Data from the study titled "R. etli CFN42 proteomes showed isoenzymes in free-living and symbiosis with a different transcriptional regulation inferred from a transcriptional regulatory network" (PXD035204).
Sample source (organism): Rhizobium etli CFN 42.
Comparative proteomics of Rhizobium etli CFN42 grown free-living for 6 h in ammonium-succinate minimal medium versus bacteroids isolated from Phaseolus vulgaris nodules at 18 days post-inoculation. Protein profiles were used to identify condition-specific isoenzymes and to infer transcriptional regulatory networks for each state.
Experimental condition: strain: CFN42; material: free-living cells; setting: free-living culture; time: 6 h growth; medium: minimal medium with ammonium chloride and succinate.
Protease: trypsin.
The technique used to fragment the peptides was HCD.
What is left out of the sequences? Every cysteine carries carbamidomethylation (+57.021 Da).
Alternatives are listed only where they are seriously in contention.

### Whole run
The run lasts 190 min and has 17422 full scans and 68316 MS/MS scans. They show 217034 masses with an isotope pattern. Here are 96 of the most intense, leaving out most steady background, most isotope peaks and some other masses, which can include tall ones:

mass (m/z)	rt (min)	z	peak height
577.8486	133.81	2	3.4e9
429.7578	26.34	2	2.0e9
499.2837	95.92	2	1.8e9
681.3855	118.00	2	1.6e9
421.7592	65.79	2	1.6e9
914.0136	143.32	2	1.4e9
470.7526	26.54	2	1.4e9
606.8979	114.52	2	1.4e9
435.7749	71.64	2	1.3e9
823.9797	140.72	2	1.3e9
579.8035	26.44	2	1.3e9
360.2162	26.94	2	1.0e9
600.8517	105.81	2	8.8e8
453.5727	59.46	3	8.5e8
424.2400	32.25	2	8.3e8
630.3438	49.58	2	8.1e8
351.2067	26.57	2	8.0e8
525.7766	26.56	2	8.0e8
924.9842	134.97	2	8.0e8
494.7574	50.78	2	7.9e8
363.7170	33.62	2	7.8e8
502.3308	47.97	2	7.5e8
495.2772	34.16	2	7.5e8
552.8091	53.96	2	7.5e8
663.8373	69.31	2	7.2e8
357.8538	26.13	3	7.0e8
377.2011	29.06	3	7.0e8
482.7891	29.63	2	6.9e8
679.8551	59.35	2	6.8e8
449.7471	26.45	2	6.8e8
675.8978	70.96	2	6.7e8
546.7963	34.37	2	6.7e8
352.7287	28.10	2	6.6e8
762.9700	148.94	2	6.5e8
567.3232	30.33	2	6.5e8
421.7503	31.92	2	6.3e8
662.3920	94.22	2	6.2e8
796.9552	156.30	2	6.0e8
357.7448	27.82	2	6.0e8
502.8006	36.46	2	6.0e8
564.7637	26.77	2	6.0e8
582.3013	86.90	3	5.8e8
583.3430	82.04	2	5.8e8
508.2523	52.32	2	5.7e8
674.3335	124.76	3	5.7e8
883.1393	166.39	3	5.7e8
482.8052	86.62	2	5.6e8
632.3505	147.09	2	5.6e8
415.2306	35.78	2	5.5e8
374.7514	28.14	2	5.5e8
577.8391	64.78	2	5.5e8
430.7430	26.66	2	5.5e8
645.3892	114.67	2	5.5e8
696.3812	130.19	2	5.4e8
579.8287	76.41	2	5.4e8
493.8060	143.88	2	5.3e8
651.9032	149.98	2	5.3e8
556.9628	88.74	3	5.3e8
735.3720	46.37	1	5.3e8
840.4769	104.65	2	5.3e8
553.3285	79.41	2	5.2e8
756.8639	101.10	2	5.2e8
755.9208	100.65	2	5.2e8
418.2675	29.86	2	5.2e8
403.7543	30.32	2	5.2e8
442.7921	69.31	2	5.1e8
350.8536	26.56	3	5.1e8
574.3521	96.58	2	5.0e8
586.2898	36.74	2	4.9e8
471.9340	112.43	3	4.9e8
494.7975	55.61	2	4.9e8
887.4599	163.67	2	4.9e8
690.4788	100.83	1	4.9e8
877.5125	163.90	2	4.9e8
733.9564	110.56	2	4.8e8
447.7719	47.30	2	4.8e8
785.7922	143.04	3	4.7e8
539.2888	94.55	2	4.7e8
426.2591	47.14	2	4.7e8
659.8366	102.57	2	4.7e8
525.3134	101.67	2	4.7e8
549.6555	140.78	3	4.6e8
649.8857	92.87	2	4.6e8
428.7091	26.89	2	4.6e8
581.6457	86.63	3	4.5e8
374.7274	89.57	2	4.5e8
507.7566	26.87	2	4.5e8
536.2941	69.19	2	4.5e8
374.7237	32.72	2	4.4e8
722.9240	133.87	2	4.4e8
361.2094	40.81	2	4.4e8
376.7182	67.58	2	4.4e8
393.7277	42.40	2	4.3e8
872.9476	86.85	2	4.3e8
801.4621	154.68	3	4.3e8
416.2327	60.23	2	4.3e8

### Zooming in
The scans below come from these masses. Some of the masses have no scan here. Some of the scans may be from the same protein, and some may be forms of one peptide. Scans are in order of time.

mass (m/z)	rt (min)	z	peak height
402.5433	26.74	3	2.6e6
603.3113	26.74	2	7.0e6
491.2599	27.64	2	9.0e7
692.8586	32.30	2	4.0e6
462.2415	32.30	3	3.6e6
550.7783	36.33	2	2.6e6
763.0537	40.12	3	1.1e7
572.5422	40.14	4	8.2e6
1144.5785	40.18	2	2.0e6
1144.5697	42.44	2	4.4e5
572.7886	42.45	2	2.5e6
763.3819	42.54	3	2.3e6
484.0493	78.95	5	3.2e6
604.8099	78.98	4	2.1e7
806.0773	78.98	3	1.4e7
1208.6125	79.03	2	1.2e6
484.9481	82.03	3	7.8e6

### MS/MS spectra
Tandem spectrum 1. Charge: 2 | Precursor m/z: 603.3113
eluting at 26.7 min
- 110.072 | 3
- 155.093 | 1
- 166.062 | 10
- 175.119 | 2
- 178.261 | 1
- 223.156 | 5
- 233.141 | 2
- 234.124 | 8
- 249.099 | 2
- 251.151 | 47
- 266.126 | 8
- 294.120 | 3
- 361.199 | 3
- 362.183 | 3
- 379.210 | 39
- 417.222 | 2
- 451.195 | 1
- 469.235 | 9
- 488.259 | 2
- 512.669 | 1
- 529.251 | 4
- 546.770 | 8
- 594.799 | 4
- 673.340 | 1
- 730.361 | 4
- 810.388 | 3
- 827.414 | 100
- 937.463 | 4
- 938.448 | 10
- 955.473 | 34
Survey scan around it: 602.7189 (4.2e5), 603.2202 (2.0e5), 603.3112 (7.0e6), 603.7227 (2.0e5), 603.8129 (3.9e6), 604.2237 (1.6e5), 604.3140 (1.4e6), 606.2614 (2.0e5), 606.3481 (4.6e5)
Ion assignments: immonium H = 110.072, y1 = 175.119, a2 = 223.156, b2-18 = 233.141, b2 = 251.151, int(HQ) = 266.126, b3-18 = 361.199, b3-17 = 362.183, b3 = 379.210, y3 = 417.222, y4 = 488.259, y10^2+ = 546.770, precursor-17^2+ = 594.799, y6 = 673.340, y7 = 730.361, y8-17 = 810.388, y8 = 827.414, y9-17 = 938.448, y9 = 955.473
Proposed peptide: IHQPGGQANQR
Confidence: 99%
Competing matches: -
From: Translation initiation factor IF-2 (infB, Q2KDZ5)

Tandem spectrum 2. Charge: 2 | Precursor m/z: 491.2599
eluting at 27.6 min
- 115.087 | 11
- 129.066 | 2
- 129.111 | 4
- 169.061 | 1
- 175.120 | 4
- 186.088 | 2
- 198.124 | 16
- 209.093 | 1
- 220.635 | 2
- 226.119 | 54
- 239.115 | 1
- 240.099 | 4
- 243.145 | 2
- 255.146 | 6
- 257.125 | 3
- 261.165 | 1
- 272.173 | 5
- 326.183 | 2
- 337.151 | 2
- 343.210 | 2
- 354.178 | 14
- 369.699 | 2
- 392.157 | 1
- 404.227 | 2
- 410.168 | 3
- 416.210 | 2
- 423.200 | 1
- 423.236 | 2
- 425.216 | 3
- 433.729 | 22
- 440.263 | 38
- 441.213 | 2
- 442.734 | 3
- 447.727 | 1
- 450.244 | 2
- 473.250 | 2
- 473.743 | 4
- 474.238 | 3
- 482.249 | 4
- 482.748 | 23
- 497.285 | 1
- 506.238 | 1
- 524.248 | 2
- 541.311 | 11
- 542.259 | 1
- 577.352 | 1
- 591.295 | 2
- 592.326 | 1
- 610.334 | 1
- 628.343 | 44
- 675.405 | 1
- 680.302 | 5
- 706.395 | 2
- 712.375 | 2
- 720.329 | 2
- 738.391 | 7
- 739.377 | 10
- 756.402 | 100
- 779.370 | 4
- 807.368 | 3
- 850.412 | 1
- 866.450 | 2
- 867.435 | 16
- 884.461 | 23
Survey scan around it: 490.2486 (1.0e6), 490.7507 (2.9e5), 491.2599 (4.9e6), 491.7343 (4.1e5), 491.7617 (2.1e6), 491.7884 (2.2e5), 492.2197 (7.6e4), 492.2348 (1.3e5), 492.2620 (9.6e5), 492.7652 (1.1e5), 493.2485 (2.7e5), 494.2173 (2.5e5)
Ion assignments: y1 = 175.120, a2 = 198.124, b2-17 = 209.093, y4^2+ = 220.635, b2 = 226.119, y2-17 = 255.146, int(QQ) = 257.125, y2 = 272.173, a3 = 326.183, b3-17 = 337.151, y3 = 343.210, b3 = 354.178, y7-18^2+ = 369.699, b4-18 = 423.200, y4-17 = 423.236, y8-18^2+ = 433.729, y4 = 440.263, b4 = 441.213, y8^2+ = 442.734, precursor-17^2+ = 482.748, b5-18 = 524.248, y5 = 541.311, b5 = 542.259, y6-18 = 610.334, y6 = 628.343, y7-18 = 738.391, y7-17 = 739.377, y7 = 756.402, y8-18 = 866.450, y8-17 = 867.435, y8 = 884.461
Proposed peptide: PQQSTPAPR
Confidence: 99%
Competing matches: -
From: Translation initiation factor IF-2 (infB, Q2KDZ5)

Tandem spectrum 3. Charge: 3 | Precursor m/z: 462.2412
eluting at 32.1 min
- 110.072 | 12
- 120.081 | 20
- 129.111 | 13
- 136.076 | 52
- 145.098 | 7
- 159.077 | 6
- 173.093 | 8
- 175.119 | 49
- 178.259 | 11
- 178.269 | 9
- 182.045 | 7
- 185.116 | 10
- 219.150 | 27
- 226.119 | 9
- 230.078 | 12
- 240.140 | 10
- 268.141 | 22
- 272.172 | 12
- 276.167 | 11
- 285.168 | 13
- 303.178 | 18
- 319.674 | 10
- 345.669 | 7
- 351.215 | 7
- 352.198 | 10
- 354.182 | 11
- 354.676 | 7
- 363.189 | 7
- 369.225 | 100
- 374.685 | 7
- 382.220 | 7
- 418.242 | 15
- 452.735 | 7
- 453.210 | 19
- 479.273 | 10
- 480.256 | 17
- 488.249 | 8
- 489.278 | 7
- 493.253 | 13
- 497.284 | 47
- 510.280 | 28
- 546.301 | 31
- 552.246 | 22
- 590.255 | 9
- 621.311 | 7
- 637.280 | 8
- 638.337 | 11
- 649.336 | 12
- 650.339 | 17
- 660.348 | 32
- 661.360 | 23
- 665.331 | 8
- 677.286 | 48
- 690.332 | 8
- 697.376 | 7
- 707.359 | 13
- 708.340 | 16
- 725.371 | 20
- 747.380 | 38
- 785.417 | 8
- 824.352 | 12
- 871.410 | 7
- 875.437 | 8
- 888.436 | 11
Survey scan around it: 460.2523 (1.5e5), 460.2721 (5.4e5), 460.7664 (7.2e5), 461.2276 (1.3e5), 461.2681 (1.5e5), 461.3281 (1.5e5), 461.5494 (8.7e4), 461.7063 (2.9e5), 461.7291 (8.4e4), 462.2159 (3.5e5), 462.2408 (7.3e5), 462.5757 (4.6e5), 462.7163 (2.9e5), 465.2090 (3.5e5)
Ion assignments: immonium Y = 136.076, y1 = 175.119, y3^2+ = 185.116, int(PQ) = 226.119, b2-17 = 268.141, y2 = 272.172, b2 = 285.168, b5^2+ = 319.674, y3-18 = 351.215, y3-17 = 352.198, b6-18^2+ = 354.182, b6-17^2+ = 354.676, b6^2+ = 363.189, y3 = 369.225, b3 = 382.220, y4-18 = 479.273, y4-17 = 480.256, b4-17 = 493.253, y4 = 497.284, b4 = 510.280, b5-17 = 621.311, b5 = 638.337, y5 = 660.348, a6 = 697.376, b6-18 = 707.359, b6-17 = 708.340, b6 = 725.371, y6 = 747.380, b7-17 = 871.410, y7 = 875.437, b7 = 888.436
Proposed peptide: QRPQQSYQPPR
Confidence: 99%
Competing matches: -
From: Translation initiation factor IF-2 (infB, Q2KDZ5)

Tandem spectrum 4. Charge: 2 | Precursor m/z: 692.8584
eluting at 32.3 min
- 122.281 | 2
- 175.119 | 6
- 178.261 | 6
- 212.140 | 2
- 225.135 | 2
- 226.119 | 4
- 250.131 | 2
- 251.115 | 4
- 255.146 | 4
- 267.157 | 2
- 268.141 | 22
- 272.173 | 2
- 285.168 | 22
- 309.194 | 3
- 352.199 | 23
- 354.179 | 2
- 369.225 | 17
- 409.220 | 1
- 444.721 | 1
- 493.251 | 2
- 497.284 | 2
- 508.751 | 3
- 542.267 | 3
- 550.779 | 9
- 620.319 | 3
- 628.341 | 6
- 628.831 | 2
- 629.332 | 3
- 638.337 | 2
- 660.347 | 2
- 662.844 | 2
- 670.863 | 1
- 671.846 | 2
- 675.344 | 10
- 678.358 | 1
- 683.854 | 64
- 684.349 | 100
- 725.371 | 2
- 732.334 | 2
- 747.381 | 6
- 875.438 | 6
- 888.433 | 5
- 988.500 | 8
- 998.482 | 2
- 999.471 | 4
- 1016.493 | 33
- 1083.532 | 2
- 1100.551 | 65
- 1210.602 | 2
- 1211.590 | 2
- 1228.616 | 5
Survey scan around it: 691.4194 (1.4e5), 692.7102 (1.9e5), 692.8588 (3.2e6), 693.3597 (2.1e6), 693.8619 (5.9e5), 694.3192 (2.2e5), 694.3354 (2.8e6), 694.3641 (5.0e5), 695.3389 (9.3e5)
Same neutral mass as scan 3, at another charge and at about the same time. The peaks in common include that scan's b7, y1, y2, y3, y4, y5, y6 and y7.
Ion assignments: y1 = 175.119, int(PQ) = 226.119, y2-17 = 255.146, b2-18 = 267.157, b2-17 = 268.141, y2 = 272.173, b2 = 285.168, y3-17 = 352.199, int(PQQ) = 354.179, y3 = 369.225, b7^2+ = 444.721, b4-17 = 493.251, y4 = 497.284, b8^2+ = 508.751, y9-17^2+ = 542.267, y9^2+ = 550.779, y10^2+ = 628.831, b5 = 638.337, y5 = 660.347, precursor-18^2+ = 683.854, precursor-17^2+ = 684.349, b6 = 725.371, int(PQQSYQ) = 732.334, y6 = 747.381, y7 = 875.438, b7 = 888.433, a8 = 988.500, b8-18 = 998.482, b8-17 = 999.471, b8 = 1016.493, y9-17 = 1083.532, y9 = 1100.551, b10 = 1210.602
Proposed peptide: QRPQQSYQPPR
Confidence: 99%
Competing matches: -
From: Translation initiation factor IF-2 (infB, Q2KDZ5)

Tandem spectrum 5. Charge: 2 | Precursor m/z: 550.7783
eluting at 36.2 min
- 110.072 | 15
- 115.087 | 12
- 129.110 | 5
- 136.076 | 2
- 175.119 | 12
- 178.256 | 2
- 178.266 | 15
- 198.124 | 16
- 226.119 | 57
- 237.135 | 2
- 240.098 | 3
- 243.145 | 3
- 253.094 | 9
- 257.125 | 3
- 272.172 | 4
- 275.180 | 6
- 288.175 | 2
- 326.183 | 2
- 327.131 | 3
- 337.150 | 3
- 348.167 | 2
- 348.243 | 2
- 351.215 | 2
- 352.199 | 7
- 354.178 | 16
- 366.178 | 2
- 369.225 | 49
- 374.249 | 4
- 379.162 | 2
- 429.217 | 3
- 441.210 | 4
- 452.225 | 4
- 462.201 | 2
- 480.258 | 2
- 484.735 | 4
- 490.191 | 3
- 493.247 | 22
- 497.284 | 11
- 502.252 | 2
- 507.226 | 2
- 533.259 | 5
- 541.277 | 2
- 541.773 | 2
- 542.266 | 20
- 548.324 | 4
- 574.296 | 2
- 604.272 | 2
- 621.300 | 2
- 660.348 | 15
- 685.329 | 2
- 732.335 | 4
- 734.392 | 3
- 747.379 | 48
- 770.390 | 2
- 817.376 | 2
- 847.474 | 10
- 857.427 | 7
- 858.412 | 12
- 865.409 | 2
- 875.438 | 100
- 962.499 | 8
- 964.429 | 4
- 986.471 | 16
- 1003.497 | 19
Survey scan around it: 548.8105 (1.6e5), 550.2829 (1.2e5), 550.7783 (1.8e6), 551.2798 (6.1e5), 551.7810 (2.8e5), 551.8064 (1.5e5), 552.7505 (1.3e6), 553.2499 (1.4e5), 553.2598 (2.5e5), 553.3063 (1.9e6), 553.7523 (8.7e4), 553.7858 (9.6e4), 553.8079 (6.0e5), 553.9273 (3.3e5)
Compared with scan 3, the neutral mass is about 284.16 Da lighter. Shared peaks include scan 3's y1, y2, y3, y4, y5, y6 and y7. Moved by the same mass: scan 3's b4 to 226.119 (b2 here), b5 to 354.178 (b3 here), b6 to 441.210 (b4 here), b7 to 604.272 (b5 here).
Ion assignments: immonium Y = 136.076, y1 = 175.119, a2 = 198.124, b2 = 226.119, int(QQ) = 257.125, y2 = 272.172, a3 = 326.183, b3-17 = 337.150, y3-18 = 351.215, y3-17 = 352.199, b3 = 354.178, y3 = 369.225, int(QSY) = 379.162, y7-18^2+ = 429.217, b4 = 441.210, y4-17 = 480.258, y8-18^2+ = 493.247, y4 = 497.284, y8^2+ = 502.252, precursor-18^2+ = 541.773, precursor-17^2+ = 542.266, b5 = 604.272, y5 = 660.348, b6 = 732.335, y6 = 747.379, y7-18 = 857.427, y7-17 = 858.412, y7 = 875.438, y8-17 = 986.471, y8 = 1003.497
Proposed peptide: PQQSYQPPR
Confidence: 99%
Competing matches: -
From: Translation initiation factor IF-2 (infB, Q2KDZ5)

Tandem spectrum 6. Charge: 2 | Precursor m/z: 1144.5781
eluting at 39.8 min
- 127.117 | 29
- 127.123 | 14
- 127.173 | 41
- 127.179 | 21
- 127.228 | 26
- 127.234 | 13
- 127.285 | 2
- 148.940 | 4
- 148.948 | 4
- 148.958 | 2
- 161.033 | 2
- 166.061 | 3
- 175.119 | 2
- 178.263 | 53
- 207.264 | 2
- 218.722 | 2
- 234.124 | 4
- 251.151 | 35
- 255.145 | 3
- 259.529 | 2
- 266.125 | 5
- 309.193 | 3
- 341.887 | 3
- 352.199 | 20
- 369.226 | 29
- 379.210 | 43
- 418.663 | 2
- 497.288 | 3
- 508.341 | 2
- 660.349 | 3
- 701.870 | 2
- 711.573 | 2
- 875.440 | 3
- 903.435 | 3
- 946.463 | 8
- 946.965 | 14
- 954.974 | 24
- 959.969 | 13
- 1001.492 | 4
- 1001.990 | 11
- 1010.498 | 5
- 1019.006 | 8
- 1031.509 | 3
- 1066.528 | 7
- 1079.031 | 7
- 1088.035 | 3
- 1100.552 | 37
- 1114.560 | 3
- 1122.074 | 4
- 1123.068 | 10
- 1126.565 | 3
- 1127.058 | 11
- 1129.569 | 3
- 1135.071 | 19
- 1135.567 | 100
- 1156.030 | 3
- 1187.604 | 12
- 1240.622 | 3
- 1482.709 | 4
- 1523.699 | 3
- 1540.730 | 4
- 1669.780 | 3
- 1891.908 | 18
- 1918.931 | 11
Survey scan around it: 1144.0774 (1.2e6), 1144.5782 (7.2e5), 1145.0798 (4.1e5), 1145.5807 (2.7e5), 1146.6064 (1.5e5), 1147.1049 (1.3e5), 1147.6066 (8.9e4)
Ion assignments: y1 = 175.119, b2 = 251.151, y2-17 = 255.145, int(HQ) = 266.125, y3-17 = 352.199, y3 = 369.226, b3 = 379.210, y4 = 497.288, y5 = 660.349, y7 = 875.440, y17-17^2+ = 946.463, y17-17^2+ iso1 = 946.965, y17^2+ = 954.974, b17^2+ = 959.969, y18-17^2+ = 1010.498, y18^2+ = 1019.006, b10 = 1031.509, y19-17^2+ = 1079.031, y9 = 1100.552, precursor-18^2+ = 1135.071, precursor-17^2+ = 1135.567, b11 = 1187.604, y17-17 = 1891.908, b17 = 1918.931
Proposed peptide: IHQPGGQANQRPQQSYQPPR via the M+1 peak
Confidence: 99%
Competing matches: -
From: Translation initiation factor IF-2 (infB, Q2KDZ5)

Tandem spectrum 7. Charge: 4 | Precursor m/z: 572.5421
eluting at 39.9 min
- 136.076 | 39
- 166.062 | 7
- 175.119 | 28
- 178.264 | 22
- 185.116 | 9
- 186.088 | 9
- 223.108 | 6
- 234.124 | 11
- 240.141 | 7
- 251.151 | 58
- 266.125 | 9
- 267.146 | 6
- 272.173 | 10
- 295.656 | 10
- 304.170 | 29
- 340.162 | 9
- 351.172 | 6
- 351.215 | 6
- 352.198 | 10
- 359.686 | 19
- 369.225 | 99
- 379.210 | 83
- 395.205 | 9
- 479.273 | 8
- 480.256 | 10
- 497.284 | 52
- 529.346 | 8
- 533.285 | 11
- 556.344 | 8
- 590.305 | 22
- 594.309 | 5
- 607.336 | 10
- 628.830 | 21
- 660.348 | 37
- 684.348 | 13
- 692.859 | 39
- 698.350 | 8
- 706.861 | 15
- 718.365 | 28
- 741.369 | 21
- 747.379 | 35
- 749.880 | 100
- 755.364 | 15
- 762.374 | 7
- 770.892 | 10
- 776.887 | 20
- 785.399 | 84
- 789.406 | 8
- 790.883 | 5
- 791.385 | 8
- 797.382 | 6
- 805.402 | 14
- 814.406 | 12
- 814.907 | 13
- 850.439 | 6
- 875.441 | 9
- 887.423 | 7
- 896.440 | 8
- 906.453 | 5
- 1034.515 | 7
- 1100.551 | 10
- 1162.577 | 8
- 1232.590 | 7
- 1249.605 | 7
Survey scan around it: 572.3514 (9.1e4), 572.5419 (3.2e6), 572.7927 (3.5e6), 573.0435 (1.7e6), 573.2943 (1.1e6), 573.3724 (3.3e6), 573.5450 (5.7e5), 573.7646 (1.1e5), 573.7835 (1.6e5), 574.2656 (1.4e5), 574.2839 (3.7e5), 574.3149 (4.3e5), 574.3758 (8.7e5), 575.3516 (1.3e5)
Relative to scan 4, the neutral mass is about 902.44 Da heavier. Shared peaks include scan 4's y2, y3, y4, y5, y6, y7, y9 and y10^2+.
Ion assignments: immonium Y = 136.076, y1 = 175.119, y3^2+ = 185.116, int(GQ) = 186.088, b2 = 251.151, int(HQ) = 266.125, b5^2+ = 267.146, y2 = 272.173, b6^2+ = 295.656, int(QPGG) = 340.162, b7-17^2+ = 351.172, a3 = 351.215, y3-17 = 352.198, b7^2+ = 359.686, y3 = 369.225, b3 = 379.210, b8^2+ = 395.205, y4-18 = 479.273, y4-17 = 480.256, y4 = 497.284, b5 = 533.285, b6 = 590.305, b11^2+ = 594.309, y10^2+ = 628.830, y5 = 660.348, y11-17^2+ = 684.348, y11^2+ = 692.859, b13-17^2+ = 698.350, b13^2+ = 706.861, b7 = 718.365, y12-17^2+ = 741.369, y6 = 747.379, y12^2+ = 749.880, b14-17^2+ = 762.374, b14^2+ = 770.892, y13-17^2+ = 776.887, y13^2+ = 785.399, b8 = 789.406, b15-18^2+ = 805.402, b15^2+ = 814.406, b15^2+ iso1 = 814.907, y7 = 875.441, b16-17^2+ = 887.423, y16^2+ = 906.453, y9 = 1100.551
Proposed peptide: IHQPGGQANQRPQQSYQPPR
Confidence: 99%
Competing matches: -
From: Translation initiation factor IF-2 (infB, Q2KDZ5)

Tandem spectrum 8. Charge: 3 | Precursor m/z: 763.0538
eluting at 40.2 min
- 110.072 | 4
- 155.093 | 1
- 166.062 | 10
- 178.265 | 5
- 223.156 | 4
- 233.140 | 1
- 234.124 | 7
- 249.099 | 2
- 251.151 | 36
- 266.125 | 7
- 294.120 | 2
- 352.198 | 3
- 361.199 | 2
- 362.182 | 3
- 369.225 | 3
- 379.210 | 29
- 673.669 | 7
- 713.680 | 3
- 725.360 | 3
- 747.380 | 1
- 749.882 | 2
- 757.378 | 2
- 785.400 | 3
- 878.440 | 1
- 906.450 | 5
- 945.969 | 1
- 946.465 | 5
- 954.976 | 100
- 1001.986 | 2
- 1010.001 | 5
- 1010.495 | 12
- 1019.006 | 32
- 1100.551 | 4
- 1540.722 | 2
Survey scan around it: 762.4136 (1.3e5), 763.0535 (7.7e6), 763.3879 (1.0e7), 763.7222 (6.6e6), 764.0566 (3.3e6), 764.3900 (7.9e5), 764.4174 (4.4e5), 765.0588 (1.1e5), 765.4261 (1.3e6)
Same neutral mass as scan 7, in a different charge state and at about the same time. Recurring here: that scan's b2, b3, y3, y6, y9, y12^2+, y13^2+ and y16^2+.
Ion assignments: immonium H = 110.072, a2 = 223.156, b2-18 = 233.140, b2 = 251.151, int(HQ) = 266.125, y3-17 = 352.198, b3-18 = 361.199, b3-17 = 362.182, y3 = 369.225, b3 = 379.210, y19^3+ = 725.360, y6 = 747.380, y12^2+ = 749.882, precursor-17^3+ = 757.378, y13^2+ = 785.400, y16^2+ = 906.450, y17-18^2+ = 945.969, y17-17^2+ = 946.465, y17^2+ = 954.976, y18-18^2+ = 1010.001, y18-17^2+ = 1010.495, y18^2+ = 1019.006, y9 = 1100.551
Proposed peptide: IHQPGGQANQRPQQSYQPPR
Confidence: 90%
Competing matches: -
From: Translation initiation factor IF-2 (infB, Q2KDZ5)

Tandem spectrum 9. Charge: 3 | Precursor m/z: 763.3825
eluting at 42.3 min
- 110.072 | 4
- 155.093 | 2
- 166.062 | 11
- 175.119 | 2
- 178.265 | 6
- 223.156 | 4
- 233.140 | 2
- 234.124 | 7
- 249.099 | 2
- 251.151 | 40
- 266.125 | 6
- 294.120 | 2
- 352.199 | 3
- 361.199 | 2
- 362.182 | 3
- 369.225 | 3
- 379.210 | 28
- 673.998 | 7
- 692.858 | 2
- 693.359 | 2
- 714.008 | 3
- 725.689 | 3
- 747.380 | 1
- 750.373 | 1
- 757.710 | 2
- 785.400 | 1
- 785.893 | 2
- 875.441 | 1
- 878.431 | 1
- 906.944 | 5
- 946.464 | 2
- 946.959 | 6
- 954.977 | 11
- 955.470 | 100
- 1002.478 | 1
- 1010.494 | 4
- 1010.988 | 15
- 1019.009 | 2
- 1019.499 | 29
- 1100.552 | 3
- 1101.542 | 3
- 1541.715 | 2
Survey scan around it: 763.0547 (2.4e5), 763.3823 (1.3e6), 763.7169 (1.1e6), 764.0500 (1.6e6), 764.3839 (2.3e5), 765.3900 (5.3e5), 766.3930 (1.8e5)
Compared with scan 8, this peptide measures about 0.99 Da heavier. Shared peaks include scan 8's b2, b3, y3, y6 and y9. Shifted by that mass, divided by the ion's charge: that scan's y12^2+ to 750.373, y13^2+ to 785.893, y16^2+ to 906.944, y17^2+ to 955.470, y18^2+ to 1019.499.
Ion assignments: immonium H = 110.072, y1 = 175.119, a2 = 223.156, b2-18 = 233.140, b2 = 251.151, int(HQ) = 266.125, y3-17 = 352.199, b3-18 = 361.199, b3-17 = 362.182, y3 = 369.225, b3 = 379.210, y11^2+ = 692.858, y11^2+ iso1 = 693.359, y19^3+ = 725.689, y6 = 747.380, y12^2+ = 750.373, precursor-17^3+ = 757.710, y13^2+ = 785.893, y7 = 875.441, y15^2+ = 878.431, y16^2+ = 906.944, y17-18^2+ = 946.464, y17-17^2+ = 946.959, y17^2+ = 955.470, y18-18^2+ = 1010.494, y18-17^2+ = 1010.988, y18^2+ = 1019.499, y9 = 1100.552
Proposed peptide: IHQPGGQAN(deam)QRPQQSYQPPR
Confidence: 75%
Competing matches: IHQPGGQANQ(deam)RPQQSYQPPR (prob. 15%); IHQPGGQANQRPQ(deam)QSYQPPR (prob. 5%)
The site of the modification is ambiguous.
From: Translation initiation factor IF-2 (infB, Q2KDZ5)

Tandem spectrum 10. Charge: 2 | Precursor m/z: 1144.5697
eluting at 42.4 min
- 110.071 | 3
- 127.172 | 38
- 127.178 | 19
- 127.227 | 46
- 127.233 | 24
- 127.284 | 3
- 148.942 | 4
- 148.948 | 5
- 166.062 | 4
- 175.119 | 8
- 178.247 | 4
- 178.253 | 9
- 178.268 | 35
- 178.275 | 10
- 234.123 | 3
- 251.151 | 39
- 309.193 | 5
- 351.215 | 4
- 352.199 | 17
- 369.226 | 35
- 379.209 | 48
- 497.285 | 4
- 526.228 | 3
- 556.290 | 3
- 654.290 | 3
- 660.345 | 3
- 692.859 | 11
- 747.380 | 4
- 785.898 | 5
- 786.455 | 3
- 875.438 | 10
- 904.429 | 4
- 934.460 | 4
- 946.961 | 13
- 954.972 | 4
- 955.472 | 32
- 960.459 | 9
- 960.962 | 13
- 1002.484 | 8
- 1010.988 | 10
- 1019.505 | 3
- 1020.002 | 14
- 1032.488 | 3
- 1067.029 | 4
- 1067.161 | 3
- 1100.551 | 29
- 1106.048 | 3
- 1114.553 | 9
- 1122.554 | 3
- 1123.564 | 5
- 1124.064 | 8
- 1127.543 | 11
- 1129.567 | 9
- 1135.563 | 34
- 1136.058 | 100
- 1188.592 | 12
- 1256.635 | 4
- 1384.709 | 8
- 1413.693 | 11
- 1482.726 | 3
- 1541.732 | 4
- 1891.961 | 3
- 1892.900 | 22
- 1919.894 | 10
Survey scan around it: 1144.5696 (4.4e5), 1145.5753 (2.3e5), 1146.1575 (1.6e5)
Against scan 8, the neutral mass is about 0.99 Da heavier. Recurring here: scan 8's b2, b3, y3, y6 and y9. Moved by the same mass, divided by the ion's charge: scan 8's y13^2+ to 785.898, y17^2+ to 955.472, y18^2+ to 1019.505.
Ion assignments: immonium H = 110.071, y1 = 175.119, b2 = 251.151, a3 = 351.215, y3-17 = 352.199, y3 = 369.226, b3 = 379.209, y4 = 497.285, int(PGGQAN(deam)) = 526.228, y5 = 660.345, y11^2+ = 692.859, y6 = 747.380, y13^2+ = 785.898, y7 = 875.438, b9 = 904.429, y17-17^2+ = 946.961, y17^2+ = 955.472, b17^2+ = 960.459, b17^2+ iso1 = 960.962, y18-17^2+ = 1010.988, y18^2+ = 1019.505, b10 = 1032.488, y9 = 1100.551, precursor-18^2+ = 1135.563, precursor-17^2+ = 1136.058, b11 = 1188.592, y11 = 1384.709, b13 = 1413.693, y12-17 = 1482.726, y17-17 = 1892.900, b17 = 1919.894
Proposed peptide: IHQPGGQAN(deam)QRPQQSYQPPR
Confidence: 99%
Competing matches: -
From: Translation initiation factor IF-2 (infB, Q2KDZ5)

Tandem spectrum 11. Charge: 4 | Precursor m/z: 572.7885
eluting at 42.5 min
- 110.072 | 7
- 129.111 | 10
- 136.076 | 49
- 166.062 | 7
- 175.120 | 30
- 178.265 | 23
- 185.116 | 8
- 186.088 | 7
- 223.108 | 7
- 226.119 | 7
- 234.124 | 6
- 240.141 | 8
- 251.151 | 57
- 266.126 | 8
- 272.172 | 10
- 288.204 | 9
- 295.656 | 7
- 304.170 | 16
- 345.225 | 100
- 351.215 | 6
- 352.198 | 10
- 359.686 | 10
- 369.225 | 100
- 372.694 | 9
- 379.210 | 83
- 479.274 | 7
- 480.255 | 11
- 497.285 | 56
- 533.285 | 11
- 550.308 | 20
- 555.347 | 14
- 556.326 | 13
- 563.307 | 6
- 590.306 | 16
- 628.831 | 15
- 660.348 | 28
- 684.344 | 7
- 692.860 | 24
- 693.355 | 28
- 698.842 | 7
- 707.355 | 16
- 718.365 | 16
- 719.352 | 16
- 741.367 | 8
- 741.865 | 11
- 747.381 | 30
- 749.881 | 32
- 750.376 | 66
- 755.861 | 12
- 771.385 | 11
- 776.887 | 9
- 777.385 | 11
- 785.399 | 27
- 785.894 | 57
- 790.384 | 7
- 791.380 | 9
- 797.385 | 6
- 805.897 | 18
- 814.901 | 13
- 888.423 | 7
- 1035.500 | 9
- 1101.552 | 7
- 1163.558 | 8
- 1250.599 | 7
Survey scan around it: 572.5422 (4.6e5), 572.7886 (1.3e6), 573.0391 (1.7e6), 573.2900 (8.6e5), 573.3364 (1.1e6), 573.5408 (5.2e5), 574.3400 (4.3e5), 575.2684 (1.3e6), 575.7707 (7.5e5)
Ion assignments: immonium H = 110.072, immonium Y = 136.076, y1 = 175.120, y3^2+ = 185.116, int(GQ) = 186.088, int(QP) = 226.119, b2 = 251.151, int(HQ) = 266.126, y2 = 272.172, b6^2+ = 295.656, a3 = 351.215, y3-17 = 352.198, b7^2+ = 359.686, y3 = 369.225, b3 = 379.210, y4-18 = 479.274, y4-17 = 480.255, y4 = 497.285, b5 = 533.285, b6 = 590.306, y10^2+ = 628.831, y5 = 660.348, y11-17^2+ = 684.344, y11^2+ = 692.860, y11^2+ iso1 = 693.355, b13-17^2+ = 698.842, b13^2+ = 707.355, b7 = 718.365, y12-18^2+ = 741.367, y12-17^2+ = 741.865, y6 = 747.381, y12^2+ = 750.376, b14^2+ = 771.385, y13-18^2+ = 776.887, y13-17^2+ = 777.385, y13^2+ = 785.894, b15-18^2+ = 805.897, b15^2+ = 814.901
Proposed peptide: IHQPGGQAN(deam)QRPQQSYQPPR
Confidence: 50%
Competing matches: IHQPGGQ(deam)ANQRPQQSYQPPR (prob. 25%); IHQPGGQANQ(deam)RPQQSYQPPR (prob. 20%)
The site of the modification is ambiguous.
From: Translation initiation factor IF-2 (infB, Q2KDZ5)

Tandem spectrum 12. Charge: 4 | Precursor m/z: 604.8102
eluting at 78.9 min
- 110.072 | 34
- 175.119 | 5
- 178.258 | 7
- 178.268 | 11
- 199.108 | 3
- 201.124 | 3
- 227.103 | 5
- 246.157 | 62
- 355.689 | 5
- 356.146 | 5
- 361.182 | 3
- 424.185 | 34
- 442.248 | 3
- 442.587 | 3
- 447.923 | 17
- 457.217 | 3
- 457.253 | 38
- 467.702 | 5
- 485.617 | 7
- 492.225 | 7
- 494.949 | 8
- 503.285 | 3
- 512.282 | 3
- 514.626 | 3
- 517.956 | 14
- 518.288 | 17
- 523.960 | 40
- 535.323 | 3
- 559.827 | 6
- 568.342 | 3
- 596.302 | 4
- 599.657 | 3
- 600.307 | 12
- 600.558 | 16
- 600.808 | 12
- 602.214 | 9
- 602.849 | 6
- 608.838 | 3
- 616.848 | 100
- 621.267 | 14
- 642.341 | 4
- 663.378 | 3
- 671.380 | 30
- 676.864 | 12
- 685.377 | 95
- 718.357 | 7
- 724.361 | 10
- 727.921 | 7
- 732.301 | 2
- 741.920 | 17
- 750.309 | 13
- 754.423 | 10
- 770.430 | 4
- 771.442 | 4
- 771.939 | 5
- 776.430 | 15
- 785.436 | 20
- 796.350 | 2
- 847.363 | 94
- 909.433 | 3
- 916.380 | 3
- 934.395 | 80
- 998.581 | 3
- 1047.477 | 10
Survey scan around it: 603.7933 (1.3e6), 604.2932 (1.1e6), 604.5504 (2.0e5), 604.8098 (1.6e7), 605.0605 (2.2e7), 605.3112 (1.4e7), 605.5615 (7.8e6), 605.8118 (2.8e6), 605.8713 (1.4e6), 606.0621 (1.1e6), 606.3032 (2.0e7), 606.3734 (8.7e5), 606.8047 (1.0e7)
Ion assignments: immonium H = 110.072, y1 = 175.119, int(PE-28) = 199.108, int(LS) = 201.124, int(PE) = 227.103, y2 = 246.157, b6^2+ = 355.689, int(PEE) = 356.146, y3 = 361.182, y7^2+ = 424.185, b4 = 457.217, b12^3+ = 457.253, y8^2+ = 467.702, y4 = 492.225, b13^3+ = 494.949, b9^2+ = 503.285, b14^3+ = 523.960, b10^2+ = 559.827, precursor-18^4+ = 600.307, precursor-17^4+ = 600.558, precursor-17^4+ iso1 = 600.808, int(PEEMD) = 602.214, b11^2+ = 616.848, y5 = 621.267, b17^3+ = 642.341, b12-17^2+ = 676.864, b12^2+ = 685.377, b19^3+ = 724.361, y6-18 = 732.301, b13^2+ = 741.920, y6 = 750.309, b14-18^2+ = 776.430, b14^2+ = 785.436, y7 = 847.363, y8-18 = 916.380, y8 = 934.395, y9 = 1047.477
Proposed peptide: ANDRPRPVVLNHLSPEEMDAR
Confidence: 99%
Competing matches: -
From: Translation initiation factor IF-2 (infB, Q2KDZ5)

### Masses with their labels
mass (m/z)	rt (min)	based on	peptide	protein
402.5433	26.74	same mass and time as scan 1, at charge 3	IHQPGGQANQR	infB
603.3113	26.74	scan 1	IHQPGGQANQR	infB
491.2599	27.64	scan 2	PQQSTPAPR	infB
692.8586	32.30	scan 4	QRPQQSYQPPR	infB
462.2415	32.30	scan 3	QRPQQSYQPPR	infB
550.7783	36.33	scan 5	PQQSYQPPR	infB
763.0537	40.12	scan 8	IHQPGGQANQRPQQSYQPPR	infB
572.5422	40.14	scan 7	IHQPGGQANQRPQQSYQPPR	infB
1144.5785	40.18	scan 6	IHQPGGQANQRPQQSYQPPR via the M+1 peak	infB
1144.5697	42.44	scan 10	IHQPGGQAN(deam)QRPQQSYQPPR	infB
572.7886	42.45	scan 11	IHQPGGQAN(deam)QRPQQSYQPPR (site uncertain)	infB
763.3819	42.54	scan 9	IHQPGGQAN(deam)QRPQQSYQPPR (site uncertain)	infB
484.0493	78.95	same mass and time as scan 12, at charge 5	ANDRPRPVVLNHLSPEEMDAR	infB
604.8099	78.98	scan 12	ANDRPRPVVLNHLSPEEMDAR	infB
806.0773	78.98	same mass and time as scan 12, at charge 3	ANDRPRPVVLNHLSPEEMDAR	infB
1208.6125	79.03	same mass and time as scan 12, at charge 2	ANDRPRPVVLNHLSPEEMDAR	infB
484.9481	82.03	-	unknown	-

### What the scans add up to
- Scans 1, 2, 3, 4, 5, 6, 7, 8, 9, 10, 11 and 12: 6 peptides of Translation initiation factor IF-2 (infB, Q2KDZ5). These scans cover residues 83-132 of its 916 residues.